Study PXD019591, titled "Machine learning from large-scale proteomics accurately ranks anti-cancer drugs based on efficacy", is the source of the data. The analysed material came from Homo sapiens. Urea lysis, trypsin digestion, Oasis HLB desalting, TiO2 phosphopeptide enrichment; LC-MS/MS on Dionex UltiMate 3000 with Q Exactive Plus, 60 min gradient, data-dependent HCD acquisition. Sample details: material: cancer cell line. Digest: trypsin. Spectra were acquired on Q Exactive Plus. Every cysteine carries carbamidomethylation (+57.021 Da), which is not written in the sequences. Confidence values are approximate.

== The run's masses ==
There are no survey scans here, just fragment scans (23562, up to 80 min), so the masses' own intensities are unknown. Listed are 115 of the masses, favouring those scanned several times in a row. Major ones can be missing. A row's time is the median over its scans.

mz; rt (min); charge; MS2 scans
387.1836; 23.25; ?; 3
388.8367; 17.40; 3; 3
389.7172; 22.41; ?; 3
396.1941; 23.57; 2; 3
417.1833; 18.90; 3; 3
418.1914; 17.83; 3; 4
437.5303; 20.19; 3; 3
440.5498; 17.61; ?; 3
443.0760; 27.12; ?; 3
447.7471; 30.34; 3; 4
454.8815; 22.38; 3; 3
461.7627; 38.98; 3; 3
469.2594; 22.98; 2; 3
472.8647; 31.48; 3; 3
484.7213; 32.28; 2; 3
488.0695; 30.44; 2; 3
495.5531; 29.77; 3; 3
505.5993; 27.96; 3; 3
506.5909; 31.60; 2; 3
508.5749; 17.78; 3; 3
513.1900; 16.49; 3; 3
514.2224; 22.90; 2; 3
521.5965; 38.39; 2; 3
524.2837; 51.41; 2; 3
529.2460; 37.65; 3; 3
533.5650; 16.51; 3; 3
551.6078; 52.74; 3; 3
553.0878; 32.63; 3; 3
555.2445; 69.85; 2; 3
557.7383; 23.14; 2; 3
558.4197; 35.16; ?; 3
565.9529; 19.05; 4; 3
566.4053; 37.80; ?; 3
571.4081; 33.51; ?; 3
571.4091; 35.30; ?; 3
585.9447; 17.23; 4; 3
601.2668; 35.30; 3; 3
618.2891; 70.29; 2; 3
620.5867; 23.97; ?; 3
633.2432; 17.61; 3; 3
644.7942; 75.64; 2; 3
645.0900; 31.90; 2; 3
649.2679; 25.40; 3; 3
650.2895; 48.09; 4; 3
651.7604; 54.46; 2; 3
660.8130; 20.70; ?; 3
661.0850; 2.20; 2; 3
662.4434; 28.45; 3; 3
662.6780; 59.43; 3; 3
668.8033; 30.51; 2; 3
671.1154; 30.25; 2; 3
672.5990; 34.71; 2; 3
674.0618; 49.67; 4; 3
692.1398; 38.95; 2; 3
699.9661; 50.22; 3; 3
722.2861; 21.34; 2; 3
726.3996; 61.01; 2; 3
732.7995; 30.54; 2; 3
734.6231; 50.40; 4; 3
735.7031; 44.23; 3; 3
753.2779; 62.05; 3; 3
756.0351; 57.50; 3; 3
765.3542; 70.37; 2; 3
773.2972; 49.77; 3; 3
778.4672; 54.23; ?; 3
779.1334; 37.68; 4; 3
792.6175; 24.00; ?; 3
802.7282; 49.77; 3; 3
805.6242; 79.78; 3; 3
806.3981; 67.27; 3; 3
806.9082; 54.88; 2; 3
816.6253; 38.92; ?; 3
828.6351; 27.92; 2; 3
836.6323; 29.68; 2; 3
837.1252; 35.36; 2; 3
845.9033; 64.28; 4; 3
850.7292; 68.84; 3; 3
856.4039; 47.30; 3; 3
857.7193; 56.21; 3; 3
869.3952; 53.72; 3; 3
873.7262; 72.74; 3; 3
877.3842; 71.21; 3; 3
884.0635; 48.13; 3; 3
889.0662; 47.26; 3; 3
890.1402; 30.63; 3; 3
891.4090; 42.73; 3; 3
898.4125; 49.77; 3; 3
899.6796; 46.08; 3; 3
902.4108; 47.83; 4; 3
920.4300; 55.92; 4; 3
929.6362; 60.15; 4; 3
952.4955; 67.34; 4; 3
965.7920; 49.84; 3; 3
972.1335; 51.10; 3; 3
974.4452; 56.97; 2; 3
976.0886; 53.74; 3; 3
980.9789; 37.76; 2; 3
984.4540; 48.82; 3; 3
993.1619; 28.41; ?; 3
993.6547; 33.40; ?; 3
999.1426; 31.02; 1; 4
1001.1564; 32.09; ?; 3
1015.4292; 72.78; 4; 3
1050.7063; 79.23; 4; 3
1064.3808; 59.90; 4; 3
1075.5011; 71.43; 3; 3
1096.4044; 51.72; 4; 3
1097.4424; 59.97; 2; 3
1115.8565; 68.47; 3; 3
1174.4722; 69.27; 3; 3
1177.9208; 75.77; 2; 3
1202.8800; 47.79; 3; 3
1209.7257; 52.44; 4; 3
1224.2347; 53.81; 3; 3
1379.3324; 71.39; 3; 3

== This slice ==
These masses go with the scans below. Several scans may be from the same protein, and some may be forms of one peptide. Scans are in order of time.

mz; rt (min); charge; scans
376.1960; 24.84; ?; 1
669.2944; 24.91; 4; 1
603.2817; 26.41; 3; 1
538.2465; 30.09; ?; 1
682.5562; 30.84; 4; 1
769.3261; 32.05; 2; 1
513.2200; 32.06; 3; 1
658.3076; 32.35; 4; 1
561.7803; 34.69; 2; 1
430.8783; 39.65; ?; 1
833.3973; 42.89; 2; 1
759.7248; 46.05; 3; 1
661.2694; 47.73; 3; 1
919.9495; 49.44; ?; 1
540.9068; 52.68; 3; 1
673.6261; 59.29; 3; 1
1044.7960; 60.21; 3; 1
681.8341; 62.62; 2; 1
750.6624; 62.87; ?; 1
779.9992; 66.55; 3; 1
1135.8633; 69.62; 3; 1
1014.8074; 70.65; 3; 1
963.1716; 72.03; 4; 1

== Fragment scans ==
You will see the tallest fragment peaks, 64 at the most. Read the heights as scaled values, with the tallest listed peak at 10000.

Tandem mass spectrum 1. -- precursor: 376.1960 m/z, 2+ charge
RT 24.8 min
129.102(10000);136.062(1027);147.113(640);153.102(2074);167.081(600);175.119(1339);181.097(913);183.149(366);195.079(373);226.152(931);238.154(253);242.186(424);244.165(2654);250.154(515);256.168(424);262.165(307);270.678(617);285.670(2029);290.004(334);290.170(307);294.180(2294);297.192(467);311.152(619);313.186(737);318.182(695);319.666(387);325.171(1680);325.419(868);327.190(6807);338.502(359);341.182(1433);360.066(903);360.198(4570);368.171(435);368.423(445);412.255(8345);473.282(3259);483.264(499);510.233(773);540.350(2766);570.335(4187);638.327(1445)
Identified fragments: no assignments
Candidates: unknown

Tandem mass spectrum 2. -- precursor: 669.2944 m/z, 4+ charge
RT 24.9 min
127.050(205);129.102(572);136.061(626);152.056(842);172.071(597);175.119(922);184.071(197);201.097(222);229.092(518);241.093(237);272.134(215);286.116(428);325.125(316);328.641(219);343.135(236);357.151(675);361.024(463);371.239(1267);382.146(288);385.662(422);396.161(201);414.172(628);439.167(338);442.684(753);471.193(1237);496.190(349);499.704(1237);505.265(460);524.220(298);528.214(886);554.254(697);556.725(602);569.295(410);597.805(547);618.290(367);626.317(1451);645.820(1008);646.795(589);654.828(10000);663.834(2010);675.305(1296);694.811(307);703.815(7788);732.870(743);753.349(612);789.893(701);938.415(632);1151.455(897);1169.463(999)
Identified fragments:
172.071 internal GGG
175.119 y1
229.092 internal GGGG
371.239 y3
505.265 y12-H3PO4(2+)
524.220 b9-H2O
554.254 y12(2+)
569.295 y14-H3PO4(2+)
597.805 y15-H3PO4(2+)
618.290 y14(2+)
626.317 y16-H3PO4(2+)
646.795 y15(2+)
654.828 y17-H3PO4(2+)
675.305 y16(2+)
694.811 y17-H2O(2+)
703.815 y17(2+)
732.870 y19-H3PO4(2+)
753.349 y18(2+)
789.893 y21-H3PO4(2+)
1151.455 b20-H2O
1169.463 b20
Candidates: {"AAGGGGGGGGGGGGGGGGGGVGGGGAGGGAGGGRS[Phospho]PVR": "highly likely"}
Source protein: Short stature homeobox protein 2 (SHOX2, O60902)

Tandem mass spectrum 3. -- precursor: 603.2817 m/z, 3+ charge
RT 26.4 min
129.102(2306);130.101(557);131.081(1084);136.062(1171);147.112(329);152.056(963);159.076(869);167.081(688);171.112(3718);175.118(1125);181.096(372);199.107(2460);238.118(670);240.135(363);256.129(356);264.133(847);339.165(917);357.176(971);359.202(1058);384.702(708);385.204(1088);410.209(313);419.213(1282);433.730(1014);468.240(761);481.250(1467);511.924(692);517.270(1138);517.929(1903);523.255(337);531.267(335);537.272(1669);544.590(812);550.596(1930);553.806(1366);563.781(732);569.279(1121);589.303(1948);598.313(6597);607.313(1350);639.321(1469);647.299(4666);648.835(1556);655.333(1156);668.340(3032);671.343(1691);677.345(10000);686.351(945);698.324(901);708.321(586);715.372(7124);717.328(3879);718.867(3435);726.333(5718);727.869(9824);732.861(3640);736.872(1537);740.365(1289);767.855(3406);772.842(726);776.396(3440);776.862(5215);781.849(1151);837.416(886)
Identified fragments:
131.081 a2
159.076 b2
171.112 internal PT-CO
175.118 y1
181.096 internal PT-H2O
199.107 internal PT
238.118 b3-H2O
256.129 b3
339.165 b4-H2O
357.176 b4
359.202 y3
419.213 b9-H2O(2+)
517.270 y5
550.596 y16(3+)
598.313 y12-H3PO4(2+)
647.299 y12(2+)
648.835 y13-H3PO4(2+)
677.345 y14-H3PO4(2+)
715.372 y7
717.328 y14-H2O(2+)
726.333 y14(2+)
727.869 y15-H3PO4(2+)
767.855 y15-H2O(2+)
776.396 y16-H3PO4(2+)
776.862 y15(2+)
837.416 b9-H2O
Candidates: {"ASPTGTPSRAS[Phospho]PTGTPSR": "highly likely", "ASPTGTPS[Phospho]RASPTGTPSR": "less likely"}
Localization is not certain.
Source protein: Uncharacterized protein DKFZp434B061 (Q9UF83)

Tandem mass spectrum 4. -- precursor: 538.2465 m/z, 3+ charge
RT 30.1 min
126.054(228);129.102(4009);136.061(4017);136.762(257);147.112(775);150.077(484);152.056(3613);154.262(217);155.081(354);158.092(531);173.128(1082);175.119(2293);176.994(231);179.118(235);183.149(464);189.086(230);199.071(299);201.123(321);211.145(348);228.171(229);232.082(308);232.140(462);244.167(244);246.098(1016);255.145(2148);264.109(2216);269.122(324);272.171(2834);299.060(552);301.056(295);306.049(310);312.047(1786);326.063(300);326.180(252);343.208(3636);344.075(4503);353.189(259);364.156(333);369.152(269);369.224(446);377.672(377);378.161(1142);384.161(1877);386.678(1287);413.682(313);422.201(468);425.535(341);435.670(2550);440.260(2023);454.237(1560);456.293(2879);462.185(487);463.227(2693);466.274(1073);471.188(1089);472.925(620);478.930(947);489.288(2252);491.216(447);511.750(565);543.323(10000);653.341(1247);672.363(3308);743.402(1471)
Identified fragments:
158.092 y1-NH3
173.128 internal SL-CO
175.119 y1
201.123 internal SL
255.145 y2-NH3
272.171 y2
326.180 y3-NH3
343.208 y3
369.152 b6-H2O(2+)
378.161 b6(2+)
386.678 b7-H3PO4(2+)
422.201 b8-H3PO4(2+)
435.670 b7(2+)
456.293 y4
462.185 b8-H2O(2+)
471.188 b8(2+)
543.323 y5
672.363 y6
743.402 y7
Candidates: {"KRS[Phospho]SSEDAESLAPR": "less likely", "KRSS[Phospho]SEDAESLAPR": "less likely", "KRSSS[Phospho]EDAESLAPR": "less likely"}
Localization is not certain.
Source protein: La-related protein 7 (LARP7, Q4G0J3)

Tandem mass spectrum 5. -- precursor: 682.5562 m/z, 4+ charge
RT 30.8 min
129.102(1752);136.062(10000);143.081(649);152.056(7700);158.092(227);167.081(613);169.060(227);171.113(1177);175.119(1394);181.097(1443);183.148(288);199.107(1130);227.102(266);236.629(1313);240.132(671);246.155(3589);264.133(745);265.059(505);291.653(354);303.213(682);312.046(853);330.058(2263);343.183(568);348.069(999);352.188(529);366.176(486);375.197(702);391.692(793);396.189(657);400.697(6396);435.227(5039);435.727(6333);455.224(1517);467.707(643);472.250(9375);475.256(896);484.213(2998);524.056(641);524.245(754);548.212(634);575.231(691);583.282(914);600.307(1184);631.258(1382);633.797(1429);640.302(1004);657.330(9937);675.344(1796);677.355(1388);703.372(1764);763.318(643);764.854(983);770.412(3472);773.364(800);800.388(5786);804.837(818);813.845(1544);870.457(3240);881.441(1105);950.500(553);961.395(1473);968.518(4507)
Identified fragments:
158.092 y1-NH3
175.119 y1
236.629 y4(2+)
240.132 b2-NH3
246.155 y2
291.653 y5-H2O(2+)
375.197 y3
455.224 y4-NH3
472.250 y4
484.213 b13(3+)
583.282 y5-NH3
600.307 y5
640.302 y6-NH3
657.330 y6
770.412 y7
950.500 y9-H2O
968.518 y9
Candidates: {"QKSS[Phospho]PVNNHHSPGQT[Phospho]PTLGQPEAR": "less likely", "QKSS[Phospho]PVNNHHS[Phospho]PGQTPTLGQPEAR": "less likely", "QKSSPVNNHHS[Phospho]PGQT[Phospho]PTLGQPEAR": "less likely", "QKS[Phospho]SPVNNHHSPGQT[Phospho]PTLGQPEAR": "less likely"}
Localization is not certain.
Source protein: Centrosomal protein of 170 kDa (CEP170, Q5SW79) (or a close relative), if the peptide is right

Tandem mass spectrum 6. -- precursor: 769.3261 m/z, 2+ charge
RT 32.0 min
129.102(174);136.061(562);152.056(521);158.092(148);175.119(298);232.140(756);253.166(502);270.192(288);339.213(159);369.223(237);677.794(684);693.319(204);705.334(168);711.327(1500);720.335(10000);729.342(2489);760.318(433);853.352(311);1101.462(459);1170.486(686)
Identified fragments:
158.092 y1-NH3
175.119 y1
232.140 y2
253.166 b2-NH3
270.192 b2
339.213 b3-H3PO4
693.319 y7
720.335 precursor-H3PO4(2+)
760.318 precursor-H2O(2+)
853.352 y8
1101.462 y10
1170.486 y11-H3PO4
Candidates: {"LRS[Phospho]FTCSSSAEGR": "almost certain"}
Source protein: Phosphatidylinositol 3,4,5-trisphosphate 5-phosphatase 1 (INPP5D, Q92835)

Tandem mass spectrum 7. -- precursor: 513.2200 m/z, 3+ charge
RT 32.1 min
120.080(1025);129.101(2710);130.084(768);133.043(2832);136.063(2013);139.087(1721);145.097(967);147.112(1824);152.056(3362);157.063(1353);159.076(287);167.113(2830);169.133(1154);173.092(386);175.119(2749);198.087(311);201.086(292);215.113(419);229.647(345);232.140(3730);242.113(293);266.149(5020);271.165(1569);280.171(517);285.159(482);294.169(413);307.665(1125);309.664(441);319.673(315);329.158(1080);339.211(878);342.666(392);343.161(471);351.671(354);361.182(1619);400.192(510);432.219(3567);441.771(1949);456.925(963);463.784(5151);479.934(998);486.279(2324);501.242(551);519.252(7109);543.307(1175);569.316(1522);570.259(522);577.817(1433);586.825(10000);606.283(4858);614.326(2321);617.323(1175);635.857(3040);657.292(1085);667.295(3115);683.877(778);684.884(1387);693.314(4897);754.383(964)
Same neutral mass as scan 6, at another charge and at about the same time. Shared peaks include scan 6's y1, y2 and y7.
Identified fragments:
120.080 immonium F
133.043 immonium C(cam)
175.119 y1
215.113 y2-NH3
232.140 y2
294.169 b5-H3PO4(2+)
339.211 b3-H3PO4
361.182 y3
432.219 y4
486.279 b4-H3PO4
501.242 y5-H2O
519.252 y5
606.283 y6
667.295 b5-H2O
693.314 y7
Candidates: {"LRS[Phospho]FTCSSSAEGR": "highly likely"}
Source protein: Phosphatidylinositol 3,4,5-trisphosphate 5-phosphatase 1 (INPP5D, Q92835)

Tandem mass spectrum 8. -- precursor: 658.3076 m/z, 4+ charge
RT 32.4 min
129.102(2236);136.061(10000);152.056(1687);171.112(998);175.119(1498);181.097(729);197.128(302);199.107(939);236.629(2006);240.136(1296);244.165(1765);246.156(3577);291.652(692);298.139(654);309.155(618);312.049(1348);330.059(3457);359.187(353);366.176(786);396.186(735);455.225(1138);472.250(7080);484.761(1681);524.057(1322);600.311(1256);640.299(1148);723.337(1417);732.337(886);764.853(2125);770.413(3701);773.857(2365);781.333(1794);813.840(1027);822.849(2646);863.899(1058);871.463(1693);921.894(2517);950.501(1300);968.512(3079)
Identified fragments:
171.112 internal LG
175.119 y1
181.097 internal TP-H2O
197.128 internal PV
199.107 internal TP
236.629 y4(2+)
240.136 b2
246.156 y2
291.652 y5-H2O(2+)
298.139 internal PEA
309.155 b3-H2O
396.186 b4-H3PO4
455.225 y4-NH3
472.250 y4
484.761 y9(2+)
600.311 y5
640.299 y6-NH3
732.337 b14-H3PO4(2+)
770.413 y7
781.333 b14(2+)
822.849 b15-H2O(2+)
871.463 y8
921.894 b17-H2O(2+)
950.501 y9-H2O
968.512 y9
Candidates: {"[Gln->pyro-Glu]-QKSS[Phospho]PVNNHHSPGQTPTLGQPEAR": "less likely", "[Gln->pyro-Glu]-QKS[Phospho]SPVNNHHSPGQTPTLGQPEAR": "less likely", "[Gln->pyro-Glu]-QKSSPVNNHHS[Phospho]PGQTPTLGQPEAR": "less likely"}
Localization is not certain.
Source protein: Centrosomal protein of 170 kDa (CEP170, Q5SW79) (or a close relative)

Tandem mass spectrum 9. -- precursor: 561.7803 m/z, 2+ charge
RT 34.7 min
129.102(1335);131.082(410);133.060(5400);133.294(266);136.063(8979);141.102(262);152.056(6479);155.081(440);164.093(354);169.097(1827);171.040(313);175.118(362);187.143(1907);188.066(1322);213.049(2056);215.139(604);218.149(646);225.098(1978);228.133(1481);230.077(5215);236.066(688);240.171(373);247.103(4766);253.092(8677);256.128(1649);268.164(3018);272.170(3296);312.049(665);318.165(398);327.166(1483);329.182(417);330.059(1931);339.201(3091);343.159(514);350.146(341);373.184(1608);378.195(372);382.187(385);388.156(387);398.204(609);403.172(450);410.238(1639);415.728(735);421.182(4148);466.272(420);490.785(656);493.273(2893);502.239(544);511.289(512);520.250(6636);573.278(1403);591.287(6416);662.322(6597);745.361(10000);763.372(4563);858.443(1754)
Identified fragments:
133.060 y1
141.102 internal PA-CO
169.097 internal PA
187.143 internal TL-CO
215.139 internal TL
225.098 a2
228.133 internal LN
230.077 y2-NH3
247.103 y2
253.092 b2
268.164 internal PAV
329.182 internal TLN
339.201 internal PAVA
343.159 y3-NH3
350.146 b3
373.184 b8-H2O(2+)
382.187 b8(2+)
403.172 b4-H2O
410.238 internal PAVAA
421.182 b4
502.239 b5-H2O
511.289 internal PAVAAT
520.250 b5
573.278 b6-H2O
591.287 b6
662.322 b7
745.361 b8-H2O
763.372 b8
858.443 b9-H2O
Candidates: {"DHPAVAATLNN": "almost certain"}
Source protein: Kinesin light chain 4 (KLC4, Q9NSK0) (or a close relative)

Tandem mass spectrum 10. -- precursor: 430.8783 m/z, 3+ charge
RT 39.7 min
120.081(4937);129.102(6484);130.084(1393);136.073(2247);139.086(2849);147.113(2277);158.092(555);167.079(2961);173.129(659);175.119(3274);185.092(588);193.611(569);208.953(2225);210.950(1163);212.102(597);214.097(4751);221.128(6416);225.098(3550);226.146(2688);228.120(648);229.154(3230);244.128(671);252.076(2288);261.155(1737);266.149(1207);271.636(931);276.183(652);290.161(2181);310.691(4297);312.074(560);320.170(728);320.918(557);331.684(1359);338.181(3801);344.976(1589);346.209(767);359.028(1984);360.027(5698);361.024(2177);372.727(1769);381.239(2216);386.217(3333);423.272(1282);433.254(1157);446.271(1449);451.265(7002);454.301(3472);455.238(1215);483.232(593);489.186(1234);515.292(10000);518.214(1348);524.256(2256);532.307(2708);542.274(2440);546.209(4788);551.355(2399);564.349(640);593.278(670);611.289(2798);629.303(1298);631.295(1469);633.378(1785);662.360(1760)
Identified fragments:
158.092 y1-NH3
175.119 y1
193.611 y3(2+)
225.098 b2
228.120 y4-H3PO4(2+)
271.636 y5-H3PO4(2+)
320.170 b3-H2O
338.181 b3
386.217 y3
423.272 a4
433.254 b4-H2O
451.265 b4
455.238 y4-H3PO4
564.349 b5
629.303 y6-H3PO4
Candidates: {"HSLLLSSS[Phospho]PNR": "highly likely", "HSLLLSS[Phospho]SPNR": "less likely"}
Localization is not certain.
Source protein: Isoform 3 of PABIR family member 2 (PABIR2, Q7Z309-3) (or a close relative)

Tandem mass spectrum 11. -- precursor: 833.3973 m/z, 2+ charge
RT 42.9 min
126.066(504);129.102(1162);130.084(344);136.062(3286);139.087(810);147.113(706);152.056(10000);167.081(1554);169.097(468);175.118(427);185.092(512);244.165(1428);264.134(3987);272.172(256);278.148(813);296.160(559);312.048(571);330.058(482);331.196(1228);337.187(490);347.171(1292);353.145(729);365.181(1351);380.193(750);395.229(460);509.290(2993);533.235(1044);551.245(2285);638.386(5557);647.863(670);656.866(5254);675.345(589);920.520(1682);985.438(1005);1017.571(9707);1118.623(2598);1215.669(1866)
Identified fragments:
129.102 y1-H2O
130.084 y1-NH3
147.113 y1
167.081 internal SP-H2O
185.092 internal SP
244.165 y2
278.148 internal PPT-H2O
296.160 internal PPT
331.196 y3
353.145 b4-H3PO4
380.193 internal PPGQ
395.229 internal PPIS
509.290 y10(2+)
551.245 b6-H3PO4
638.386 y6
647.863 y13-H2O(2+)
656.866 y13(2+)
920.520 y9
1017.571 y10
1118.623 y11
1215.669 y12
Candidates: {"GES[Phospho]PPTPPGQPPISPK": "almost certain"}
Source protein: Phosphatidylinositol 3,4,5-trisphosphate 5-phosphatase 1 (INPP5D, Q92835)

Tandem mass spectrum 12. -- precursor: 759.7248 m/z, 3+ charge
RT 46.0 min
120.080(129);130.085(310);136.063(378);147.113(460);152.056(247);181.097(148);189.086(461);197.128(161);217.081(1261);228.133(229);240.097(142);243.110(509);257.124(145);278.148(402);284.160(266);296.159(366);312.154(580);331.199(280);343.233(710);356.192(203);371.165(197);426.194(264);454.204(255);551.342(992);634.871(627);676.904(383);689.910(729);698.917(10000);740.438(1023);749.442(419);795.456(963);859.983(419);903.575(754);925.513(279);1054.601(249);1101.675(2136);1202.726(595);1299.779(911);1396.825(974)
Identified fragments:
130.085 y1-NH3
147.113 y1
189.086 a2
197.128 internal PV
217.081 b2
228.133 internal IN
243.110 internal NQ
257.124 internal QQ
278.148 internal PPT-H2O
296.159 internal PPT
312.154 b3-H2O
343.233 y3
356.192 internal INQ
371.165 internal NQQ
426.194 b4-H2O
551.342 y10(2+)
689.910 y13-H2O(2+)
698.917 y13(2+)
740.438 y14-H3PO4(2+)
903.575 y8
925.513 y17-H3PO4(2+)
1101.675 y10
1202.726 y11
1299.779 y12
1396.825 y13
Candidates: {"SEINQQT[Phospho]PPTPTPRPPLPVK": "highly likely", "S[Phospho]EINQQTPPTPTPRPPLPVK": "less likely"}
Localization is not certain.
Source protein: Phosphatidylinositol 3,4,5-trisphosphate 5-phosphatase 1 (INPP5D, Q92835)

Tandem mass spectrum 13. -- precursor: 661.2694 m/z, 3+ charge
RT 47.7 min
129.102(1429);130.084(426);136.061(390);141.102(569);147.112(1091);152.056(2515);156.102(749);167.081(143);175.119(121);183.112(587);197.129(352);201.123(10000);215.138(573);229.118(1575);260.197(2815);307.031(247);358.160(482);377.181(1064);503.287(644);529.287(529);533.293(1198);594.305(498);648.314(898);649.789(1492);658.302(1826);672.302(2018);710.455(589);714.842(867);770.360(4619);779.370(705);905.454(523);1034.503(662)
Identified fragments:
129.102 y1-H2O
130.084 y1-NH3
147.112 y1
201.123 a2
229.118 b2
260.197 y2
358.160 b3
533.293 y5
648.314 y6
905.454 y8
1034.503 y9
Candidates: {"DIEIS[Phospho]T[Phospho]EEEKDTGDLK": "almost certain"}
Source protein: La-related protein 7 (LARP7, Q4G0J3)

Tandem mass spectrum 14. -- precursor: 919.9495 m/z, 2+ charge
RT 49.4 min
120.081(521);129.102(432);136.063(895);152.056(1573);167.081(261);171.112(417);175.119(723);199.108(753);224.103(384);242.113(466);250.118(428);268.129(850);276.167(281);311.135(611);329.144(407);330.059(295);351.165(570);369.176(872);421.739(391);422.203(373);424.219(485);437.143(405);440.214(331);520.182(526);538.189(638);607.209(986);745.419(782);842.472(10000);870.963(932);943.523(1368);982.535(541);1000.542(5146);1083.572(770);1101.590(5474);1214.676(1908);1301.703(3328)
Identified fragments:
171.112 a2
175.119 y1
199.108 b2
268.129 b3-H3PO4
276.167 y2
369.176 b4-H3PO4
437.143 internal PS[Phospho]TA
440.214 b5-H3PO4
520.182 b5-H2O
538.189 b5
607.209 b6-H2O
745.419 y7
842.472 y8
870.963 precursor-H3PO4(2+)
943.523 y9
982.535 y10-H2O
1000.542 y10
1083.572 y11-H2O
1101.590 y11
1214.676 y12
1301.703 y13
Candidates: {"TPS[Phospho]TASLTGTPPTASLTR": "highly likely", "TPST[Phospho]ASLTGTPPTASLTR": "less likely"}
Localization is not certain.
Source protein: Uncharacterized protein DKFZp434B061 (Q9UF83)

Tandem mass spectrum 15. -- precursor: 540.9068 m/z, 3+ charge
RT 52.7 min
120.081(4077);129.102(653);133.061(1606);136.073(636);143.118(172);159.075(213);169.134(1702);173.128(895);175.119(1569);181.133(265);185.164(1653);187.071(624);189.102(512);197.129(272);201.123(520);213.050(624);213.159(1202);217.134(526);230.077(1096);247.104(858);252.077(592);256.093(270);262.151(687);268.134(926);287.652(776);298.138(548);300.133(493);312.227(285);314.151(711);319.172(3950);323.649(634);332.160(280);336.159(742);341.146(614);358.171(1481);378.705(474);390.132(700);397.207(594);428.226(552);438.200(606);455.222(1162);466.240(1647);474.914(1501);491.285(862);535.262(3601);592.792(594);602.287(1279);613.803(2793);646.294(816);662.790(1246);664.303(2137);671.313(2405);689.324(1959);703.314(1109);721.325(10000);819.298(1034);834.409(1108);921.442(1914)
Identified fragments:
120.081 immonium F
159.075 internal GE-CO
173.128 internal SL-CO
175.119 y1
187.071 internal GE
201.123 internal SL
230.077 internal DN
262.151 y2
268.134 y5-H3PO4(2+)
314.151 internal PFS-H2O
319.172 y3
332.160 internal PFS
336.159 b6-H2O(2+)
341.146 b3-NH3
358.171 b3
438.200 b4-NH3
455.222 b4
466.240 y4
535.262 y5-H3PO4
602.287 b5
664.303 y6-H3PO4
671.313 b6-H2O
689.324 b6
721.325 y7-H3PO4
819.298 y7
834.409 y8-H3PO4
921.442 y9-H3PO4
Candidates: {"KDNPFSLGES[Phospho]FGSR": "almost certain"}
Source protein: ADP-ribosylation factor GTPase-activating protein 2 (ARFGAP2, Q8N6H7)

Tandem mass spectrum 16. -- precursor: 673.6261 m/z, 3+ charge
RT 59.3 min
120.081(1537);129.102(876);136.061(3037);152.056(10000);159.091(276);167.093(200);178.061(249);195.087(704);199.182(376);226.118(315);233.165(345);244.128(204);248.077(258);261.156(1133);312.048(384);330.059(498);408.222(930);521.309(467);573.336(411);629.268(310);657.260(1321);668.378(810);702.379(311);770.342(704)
Identified fragments:
120.081 immonium F
129.102 y1-H2O
167.093 a2
195.087 b2
244.128 y2-NH3
261.156 y2
408.222 y3
521.309 y4
629.268 a6
657.260 b6
668.378 y5
770.342 b7
Candidates: {"GHEEGFLNNS[Phospho]GEFLFNK": "highly likely"}
Source protein: Mitogen-activated protein kinase 6 (MAPK6, Q16659)

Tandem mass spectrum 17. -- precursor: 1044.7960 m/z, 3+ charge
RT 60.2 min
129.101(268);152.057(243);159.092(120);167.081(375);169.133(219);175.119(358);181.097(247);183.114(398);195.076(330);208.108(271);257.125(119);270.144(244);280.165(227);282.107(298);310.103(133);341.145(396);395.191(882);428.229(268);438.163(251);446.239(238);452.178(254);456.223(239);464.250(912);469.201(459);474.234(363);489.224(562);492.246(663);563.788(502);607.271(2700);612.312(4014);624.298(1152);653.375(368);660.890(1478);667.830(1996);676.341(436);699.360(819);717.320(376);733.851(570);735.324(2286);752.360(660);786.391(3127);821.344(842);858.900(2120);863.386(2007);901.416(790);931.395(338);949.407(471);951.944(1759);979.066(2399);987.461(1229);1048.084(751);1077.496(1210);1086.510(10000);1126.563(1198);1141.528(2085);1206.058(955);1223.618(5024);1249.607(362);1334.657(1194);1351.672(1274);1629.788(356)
Identified fragments:
159.092 immonium W
175.119 y1
195.076 b2-H2O
257.125 internal QQ
270.144 internal PTA
341.145 internal PDQ
395.191 b4-H3PO4
456.223 internal PTAW
469.201 internal PDQQ
489.224 y4
492.246 b5-H3PO4
563.788 y10(2+)
607.271 b6-H3PO4
612.312 y11(2+)
667.830 y12-NH3(2+)
676.341 y12(2+)
699.360 y6
733.851 y13(2+)
735.324 b7-H3PO4
786.391 y7
858.900 y15(2+)
863.386 b8-H3PO4
901.416 y8
951.944 y16(2+)
987.461 y17(2+)
1077.496 y19-H2O(2+)
1086.510 y19(2+)
1126.563 y10
1141.528 y20-H2O(2+)
1206.058 y21-NH3(2+)
1223.618 y11
1334.657 y12-NH3
1351.672 y12
Candidates: {"[Gln->pyro-Glu]-QTLS[Phospho]PDQQPTAWSYDQPPKDSPLGPCR": "highly likely", "[Gln->pyro-Glu]-QT[Phospho]LSPDQQPTAWSYDQPPKDSPLGPCR": "less likely"}
Localization is not certain.
Source protein: Phosphatidylinositol 3,4,5-trisphosphate 5-phosphatase 1 (INPP5D, Q92835)

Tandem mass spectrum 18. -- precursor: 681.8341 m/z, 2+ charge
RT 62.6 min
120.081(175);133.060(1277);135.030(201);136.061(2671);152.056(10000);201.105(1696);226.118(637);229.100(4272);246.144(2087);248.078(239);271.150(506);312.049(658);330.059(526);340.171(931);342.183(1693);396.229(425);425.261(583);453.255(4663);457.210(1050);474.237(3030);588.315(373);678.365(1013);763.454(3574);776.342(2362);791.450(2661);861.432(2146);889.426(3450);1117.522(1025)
Identified fragments:
133.060 y1
201.105 internal PM-CO
226.118 internal PQ
229.100 internal PM
246.144 y2
271.150 b2
340.171 b3-H3PO4
342.183 internal IPM
396.229 b7-H3PO4(2+)
453.255 b4-H3PO4
457.210 y4-NH3
474.237 y4
678.365 b6-H3PO4
776.342 b6
791.450 b7-H3PO4
861.432 a7
889.426 b7
1117.522 b9
Candidates: {"RNS[Phospho]LPQIPMLN": "almost certain"}
Source protein: Protein-tyrosine kinase 2-beta (PTK2B, Q14289)

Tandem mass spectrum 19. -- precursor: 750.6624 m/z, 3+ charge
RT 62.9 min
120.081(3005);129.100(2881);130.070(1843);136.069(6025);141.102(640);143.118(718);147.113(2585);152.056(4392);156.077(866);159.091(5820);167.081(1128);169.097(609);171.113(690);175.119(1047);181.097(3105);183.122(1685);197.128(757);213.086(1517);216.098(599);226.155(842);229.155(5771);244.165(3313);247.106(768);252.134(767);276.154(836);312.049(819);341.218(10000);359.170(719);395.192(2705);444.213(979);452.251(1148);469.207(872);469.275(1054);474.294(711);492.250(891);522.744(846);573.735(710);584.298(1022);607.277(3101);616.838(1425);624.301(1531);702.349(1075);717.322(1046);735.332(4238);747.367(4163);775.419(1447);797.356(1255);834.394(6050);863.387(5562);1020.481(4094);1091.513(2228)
Relative to scan 17, the neutral mass is about 882.40 Da lighter. Shifted by that mass, divided by the ion's charge: that scan's y10 to 244.165 (y2 here), y11 to 341.218 (y3 here), y11(2+) to 171.113 (y3(2+) here), y12 to 469.275 (y4 here).
Identified fragments:
147.113 y1
159.091 immonium W
171.113 y3(2+)
213.086 b2
226.155 y2-H2O
244.165 y2
341.218 y3
359.170 internal TAW
395.192 b4-H3PO4
452.251 y4-NH3
469.275 y4
584.298 y5
607.277 b6-H3PO4
735.332 b7-H3PO4
747.367 y6
834.394 y7
863.387 b8-H3PO4
1020.481 y8
1091.513 y9
Candidates: {"[Gln->pyro-Glu]-QTLS[Phospho]PDQQPTAWSYDQPPK": "almost certain"}
Source protein: Phosphatidylinositol 3,4,5-trisphosphate 5-phosphatase 1 (INPP5D, Q92835)

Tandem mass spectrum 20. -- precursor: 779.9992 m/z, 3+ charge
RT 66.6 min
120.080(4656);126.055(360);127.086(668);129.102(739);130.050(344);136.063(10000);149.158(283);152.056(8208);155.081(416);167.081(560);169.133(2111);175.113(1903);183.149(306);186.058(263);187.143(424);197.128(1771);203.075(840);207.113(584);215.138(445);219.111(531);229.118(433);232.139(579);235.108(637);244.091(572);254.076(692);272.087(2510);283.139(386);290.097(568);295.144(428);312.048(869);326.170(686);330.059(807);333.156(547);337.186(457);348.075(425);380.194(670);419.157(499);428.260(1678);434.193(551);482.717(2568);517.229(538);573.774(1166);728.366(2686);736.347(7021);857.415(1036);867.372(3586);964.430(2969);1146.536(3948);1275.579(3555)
Identified fragments:
120.080 immonium F
169.133 internal PV-CO
197.128 internal PV
207.113 internal SF-CO
219.111 internal FA
229.118 internal VE
232.139 y2
235.108 internal SF
272.087 b3-H2O
283.139 internal ANP
290.097 b3
295.144 internal FF
326.170 internal PVE
333.156 internal FAN
419.157 b4-H2O
434.193 y7(2+)
482.717 y8(2+)
517.229 y9-H3PO4(2+)
573.774 y10-H3PO4(2+)
736.347 y13-H3PO4(2+)
867.372 y7
964.430 y8
1146.536 y10-H3PO4
1275.579 y11-H3PO4
Candidates: {"DSSFFANPVEIS[Phospho]PPYCSQGR": "highly likely"}
Source protein: Zinc finger and BTB domain-containing protein 34 (ZBTB34, Q8NCN2)

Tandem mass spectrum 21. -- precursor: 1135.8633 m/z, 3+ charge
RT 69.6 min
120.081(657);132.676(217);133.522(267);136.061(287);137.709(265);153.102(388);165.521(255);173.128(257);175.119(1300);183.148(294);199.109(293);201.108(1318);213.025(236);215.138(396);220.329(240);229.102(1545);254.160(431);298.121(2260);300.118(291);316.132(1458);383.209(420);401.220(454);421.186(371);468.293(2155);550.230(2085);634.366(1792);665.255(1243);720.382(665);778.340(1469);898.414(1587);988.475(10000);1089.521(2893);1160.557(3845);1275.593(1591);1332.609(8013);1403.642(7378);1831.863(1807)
Identified fragments:
175.119 y1
199.109 internal TP
215.138 b2
229.102 internal PM
254.160 internal PR
298.121 internal SPM-H2O
316.132 internal SPM
421.186 y3
468.293 b4
550.230 y4
634.366 b6-H3PO4
665.255 y5
778.340 y6
898.414 b8-H2O
988.475 y8
1089.521 y9
1160.557 y10
1275.593 y11
1332.609 y12
1403.642 y13
1831.863 y17
Candidates: {"LTPRPS[Phospho]PSPMIESTPMSIAGDATPLLDEMDR": "more likely than not", "LTPRPSPS[Phospho]PMIESTPMSIAGDATPLLDEMDR": "less likely"}
Localization is not certain.
Source protein: Transcription elongation factor SPT6 (SUPT6H, Q7KZ85)

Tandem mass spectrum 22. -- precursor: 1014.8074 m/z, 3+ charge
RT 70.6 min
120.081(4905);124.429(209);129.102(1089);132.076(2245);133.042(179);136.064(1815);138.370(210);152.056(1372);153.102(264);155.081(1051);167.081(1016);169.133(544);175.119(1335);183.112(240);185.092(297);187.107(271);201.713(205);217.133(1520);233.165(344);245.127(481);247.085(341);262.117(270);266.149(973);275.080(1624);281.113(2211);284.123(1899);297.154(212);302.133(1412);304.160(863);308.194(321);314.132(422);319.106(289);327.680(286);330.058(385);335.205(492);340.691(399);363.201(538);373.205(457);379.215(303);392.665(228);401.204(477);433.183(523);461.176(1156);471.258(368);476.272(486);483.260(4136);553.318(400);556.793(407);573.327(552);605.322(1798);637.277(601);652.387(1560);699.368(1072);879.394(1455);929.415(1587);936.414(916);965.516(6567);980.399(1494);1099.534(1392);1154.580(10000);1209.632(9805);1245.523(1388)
Identified fragments:
120.081 immonium F
133.042 immonium C(cam)
175.119 y1
217.133 internal PF-CO
245.127 internal PF
247.085 a2
275.080 b2
308.194 internal PPL
314.132 internal PTD
461.176 internal PS[Phospho]PV
471.258 internal PPLY
483.260 y8(2+)
553.318 y4
556.793 y9(2+)
605.322 y10(2+)
637.277 b6-H3PO4
652.387 y5
699.368 internal PPLYLD
965.516 y8
1154.580 y20(2+)
1209.632 y10
Candidates: {"NCPS[Phospho]PVPPLYLDDDGLPFPTDVIQHR": "highly likely"}
Source protein: Phosphatidylinositol-3,5-bisphosphate 3-phosphatase MTMR4 (MTMR4, Q9NYA4)

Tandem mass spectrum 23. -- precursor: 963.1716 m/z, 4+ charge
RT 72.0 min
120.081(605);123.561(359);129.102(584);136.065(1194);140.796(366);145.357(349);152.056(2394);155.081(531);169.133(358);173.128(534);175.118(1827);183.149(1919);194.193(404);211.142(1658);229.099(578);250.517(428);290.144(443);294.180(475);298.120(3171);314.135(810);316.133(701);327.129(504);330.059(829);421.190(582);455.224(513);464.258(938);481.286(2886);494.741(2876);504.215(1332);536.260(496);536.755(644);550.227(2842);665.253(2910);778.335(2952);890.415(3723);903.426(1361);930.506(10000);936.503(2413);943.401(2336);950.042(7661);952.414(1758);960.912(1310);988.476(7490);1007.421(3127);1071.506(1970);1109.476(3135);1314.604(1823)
Identified fragments:
175.118 y1
290.144 y2
298.120 internal PMS-H2O
316.133 internal PMS
421.190 y3
481.286 b4-H3PO4
494.741 y8(2+)
536.260 y9-H3PO4(2+)
550.227 y4
665.253 y5
778.335 y6
960.912 b16-H2O(2+)
988.476 y8
1071.506 y9-H3PO4
1314.604 y12-H3PO4
Candidates: {"QRLT[Phospho]PRPSPS[Phospho]PMIESTPMSIAGDAT[Phospho]PLLDEMDR": "less likely", "QRLT[Phospho]PRPS[Phospho]PSPMIESTPMSIAGDAT[Phospho]PLLDEMDR": "less likely", "QRLTPRPS[Phospho]PS[Phospho]PMIESTPMSIAGDAT[Phospho]PLLDEMDR": "less likely", "QRLT[Phospho]PRPS[Phospho]PS[Phospho]PMIESTPMSIAGDATPLLDEMDR": "less likely"}
Localization is not certain.
Source protein: Transcription elongation factor SPT6 (SUPT6H, Q7KZ85), if the peptide is right

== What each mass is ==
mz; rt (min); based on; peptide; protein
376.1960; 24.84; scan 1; unknown; -
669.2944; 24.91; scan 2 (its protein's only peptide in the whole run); AAGGGGGGGGGGGGGGGGGGVGGGGAGGGAGGGRS[Phospho]PVR; SHOX2 (rests on one peptide)
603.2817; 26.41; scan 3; ASPTGTPSRAS[Phospho]PTGTPSR (site uncertain); Uncharacterized protein DKFZp434B061 (Q9UF83)
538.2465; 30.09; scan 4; KRS[Phospho]SSEDAESLAPR (site uncertain); LARP7
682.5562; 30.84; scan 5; QKSS[Phospho]PVNNHHSPGQT[Phospho]PTLGQPEAR (only a guess); CEP170 (or a close relative), if the peptide is right
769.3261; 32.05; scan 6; LRS[Phospho]FTCSSSAEGR; INPP5D
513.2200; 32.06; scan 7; LRS[Phospho]FTCSSSAEGR; INPP5D
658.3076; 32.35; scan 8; [Gln->pyro-Glu]-QKSS[Phospho]PVNNHHSPGQTPTLGQPEAR (site uncertain); CEP170 (or a close relative)
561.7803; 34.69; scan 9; DHPAVAATLNN; KLC4 (or a close relative)
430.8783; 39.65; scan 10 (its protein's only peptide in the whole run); HSLLLSSS[Phospho]PNR (site uncertain); PABIR2 (or a close relative) (rests on one peptide)
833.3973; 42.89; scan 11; GES[Phospho]PPTPPGQPPISPK; INPP5D
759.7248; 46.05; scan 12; SEINQQT[Phospho]PPTPTPRPPLPVK (site uncertain); INPP5D
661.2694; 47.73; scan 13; DIEIS[Phospho]T[Phospho]EEEKDTGDLK; LARP7
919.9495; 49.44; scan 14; TPS[Phospho]TASLTGTPPTASLTR (site uncertain); Uncharacterized protein DKFZp434B061 (Q9UF83)
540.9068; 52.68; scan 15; KDNPFSLGES[Phospho]FGSR; ARFGAP2
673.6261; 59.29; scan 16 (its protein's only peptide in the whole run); GHEEGFLNNS[Phospho]GEFLFNK; MAPK6 (rests on one peptide)
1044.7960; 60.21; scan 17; [Gln->pyro-Glu]-QTLS[Phospho]PDQQPTAWSYDQPPKDSPLGPCR (site uncertain); INPP5D
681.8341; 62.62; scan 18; RNS[Phospho]LPQIPMLN; PTK2B
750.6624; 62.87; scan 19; [Gln->pyro-Glu]-QTLS[Phospho]PDQQPTAWSYDQPPK; INPP5D
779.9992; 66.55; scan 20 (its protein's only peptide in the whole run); DSSFFANPVEIS[Phospho]PPYCSQGR; ZBTB34 (rests on one peptide)
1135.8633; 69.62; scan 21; LTPRPS[Phospho]PSPMIESTPMSIAGDATPLLDEMDR (site uncertain); SUPT6H
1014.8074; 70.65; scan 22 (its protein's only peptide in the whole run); NCPS[Phospho]PVPPLYLDDDGLPFPTDVIQHR; MTMR4 (rests on one peptide)
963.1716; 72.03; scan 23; QRLT[Phospho]PRPSPS[Phospho]PMIESTPMSIAGDAT[Phospho]PLLDEMDR (only a guess); SUPT6H, if the peptide is right

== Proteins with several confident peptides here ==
- Scans 3 and 14: 2 peptides of Uncharacterized protein DKFZp434B061 (Q9UF83). These scans cover residues 316-333 and 492-509 of its 564 residues.
- Scans 4 and 13: 2 peptides of La-related protein 7 (LARP7, Q4G0J3). These scans cover residues 296-309 and 333-348 of its 582 residues.
- Scans 6, 7, 11, 12, 17 and 19: 5 peptides of Phosphatidylinositol 3,4,5-trisphosphate 5-phosphatase 1 (INPP5D, Q92835). These scans cover residues 931-973, 1083-1095 and 1127-1146 of its 1189 residues.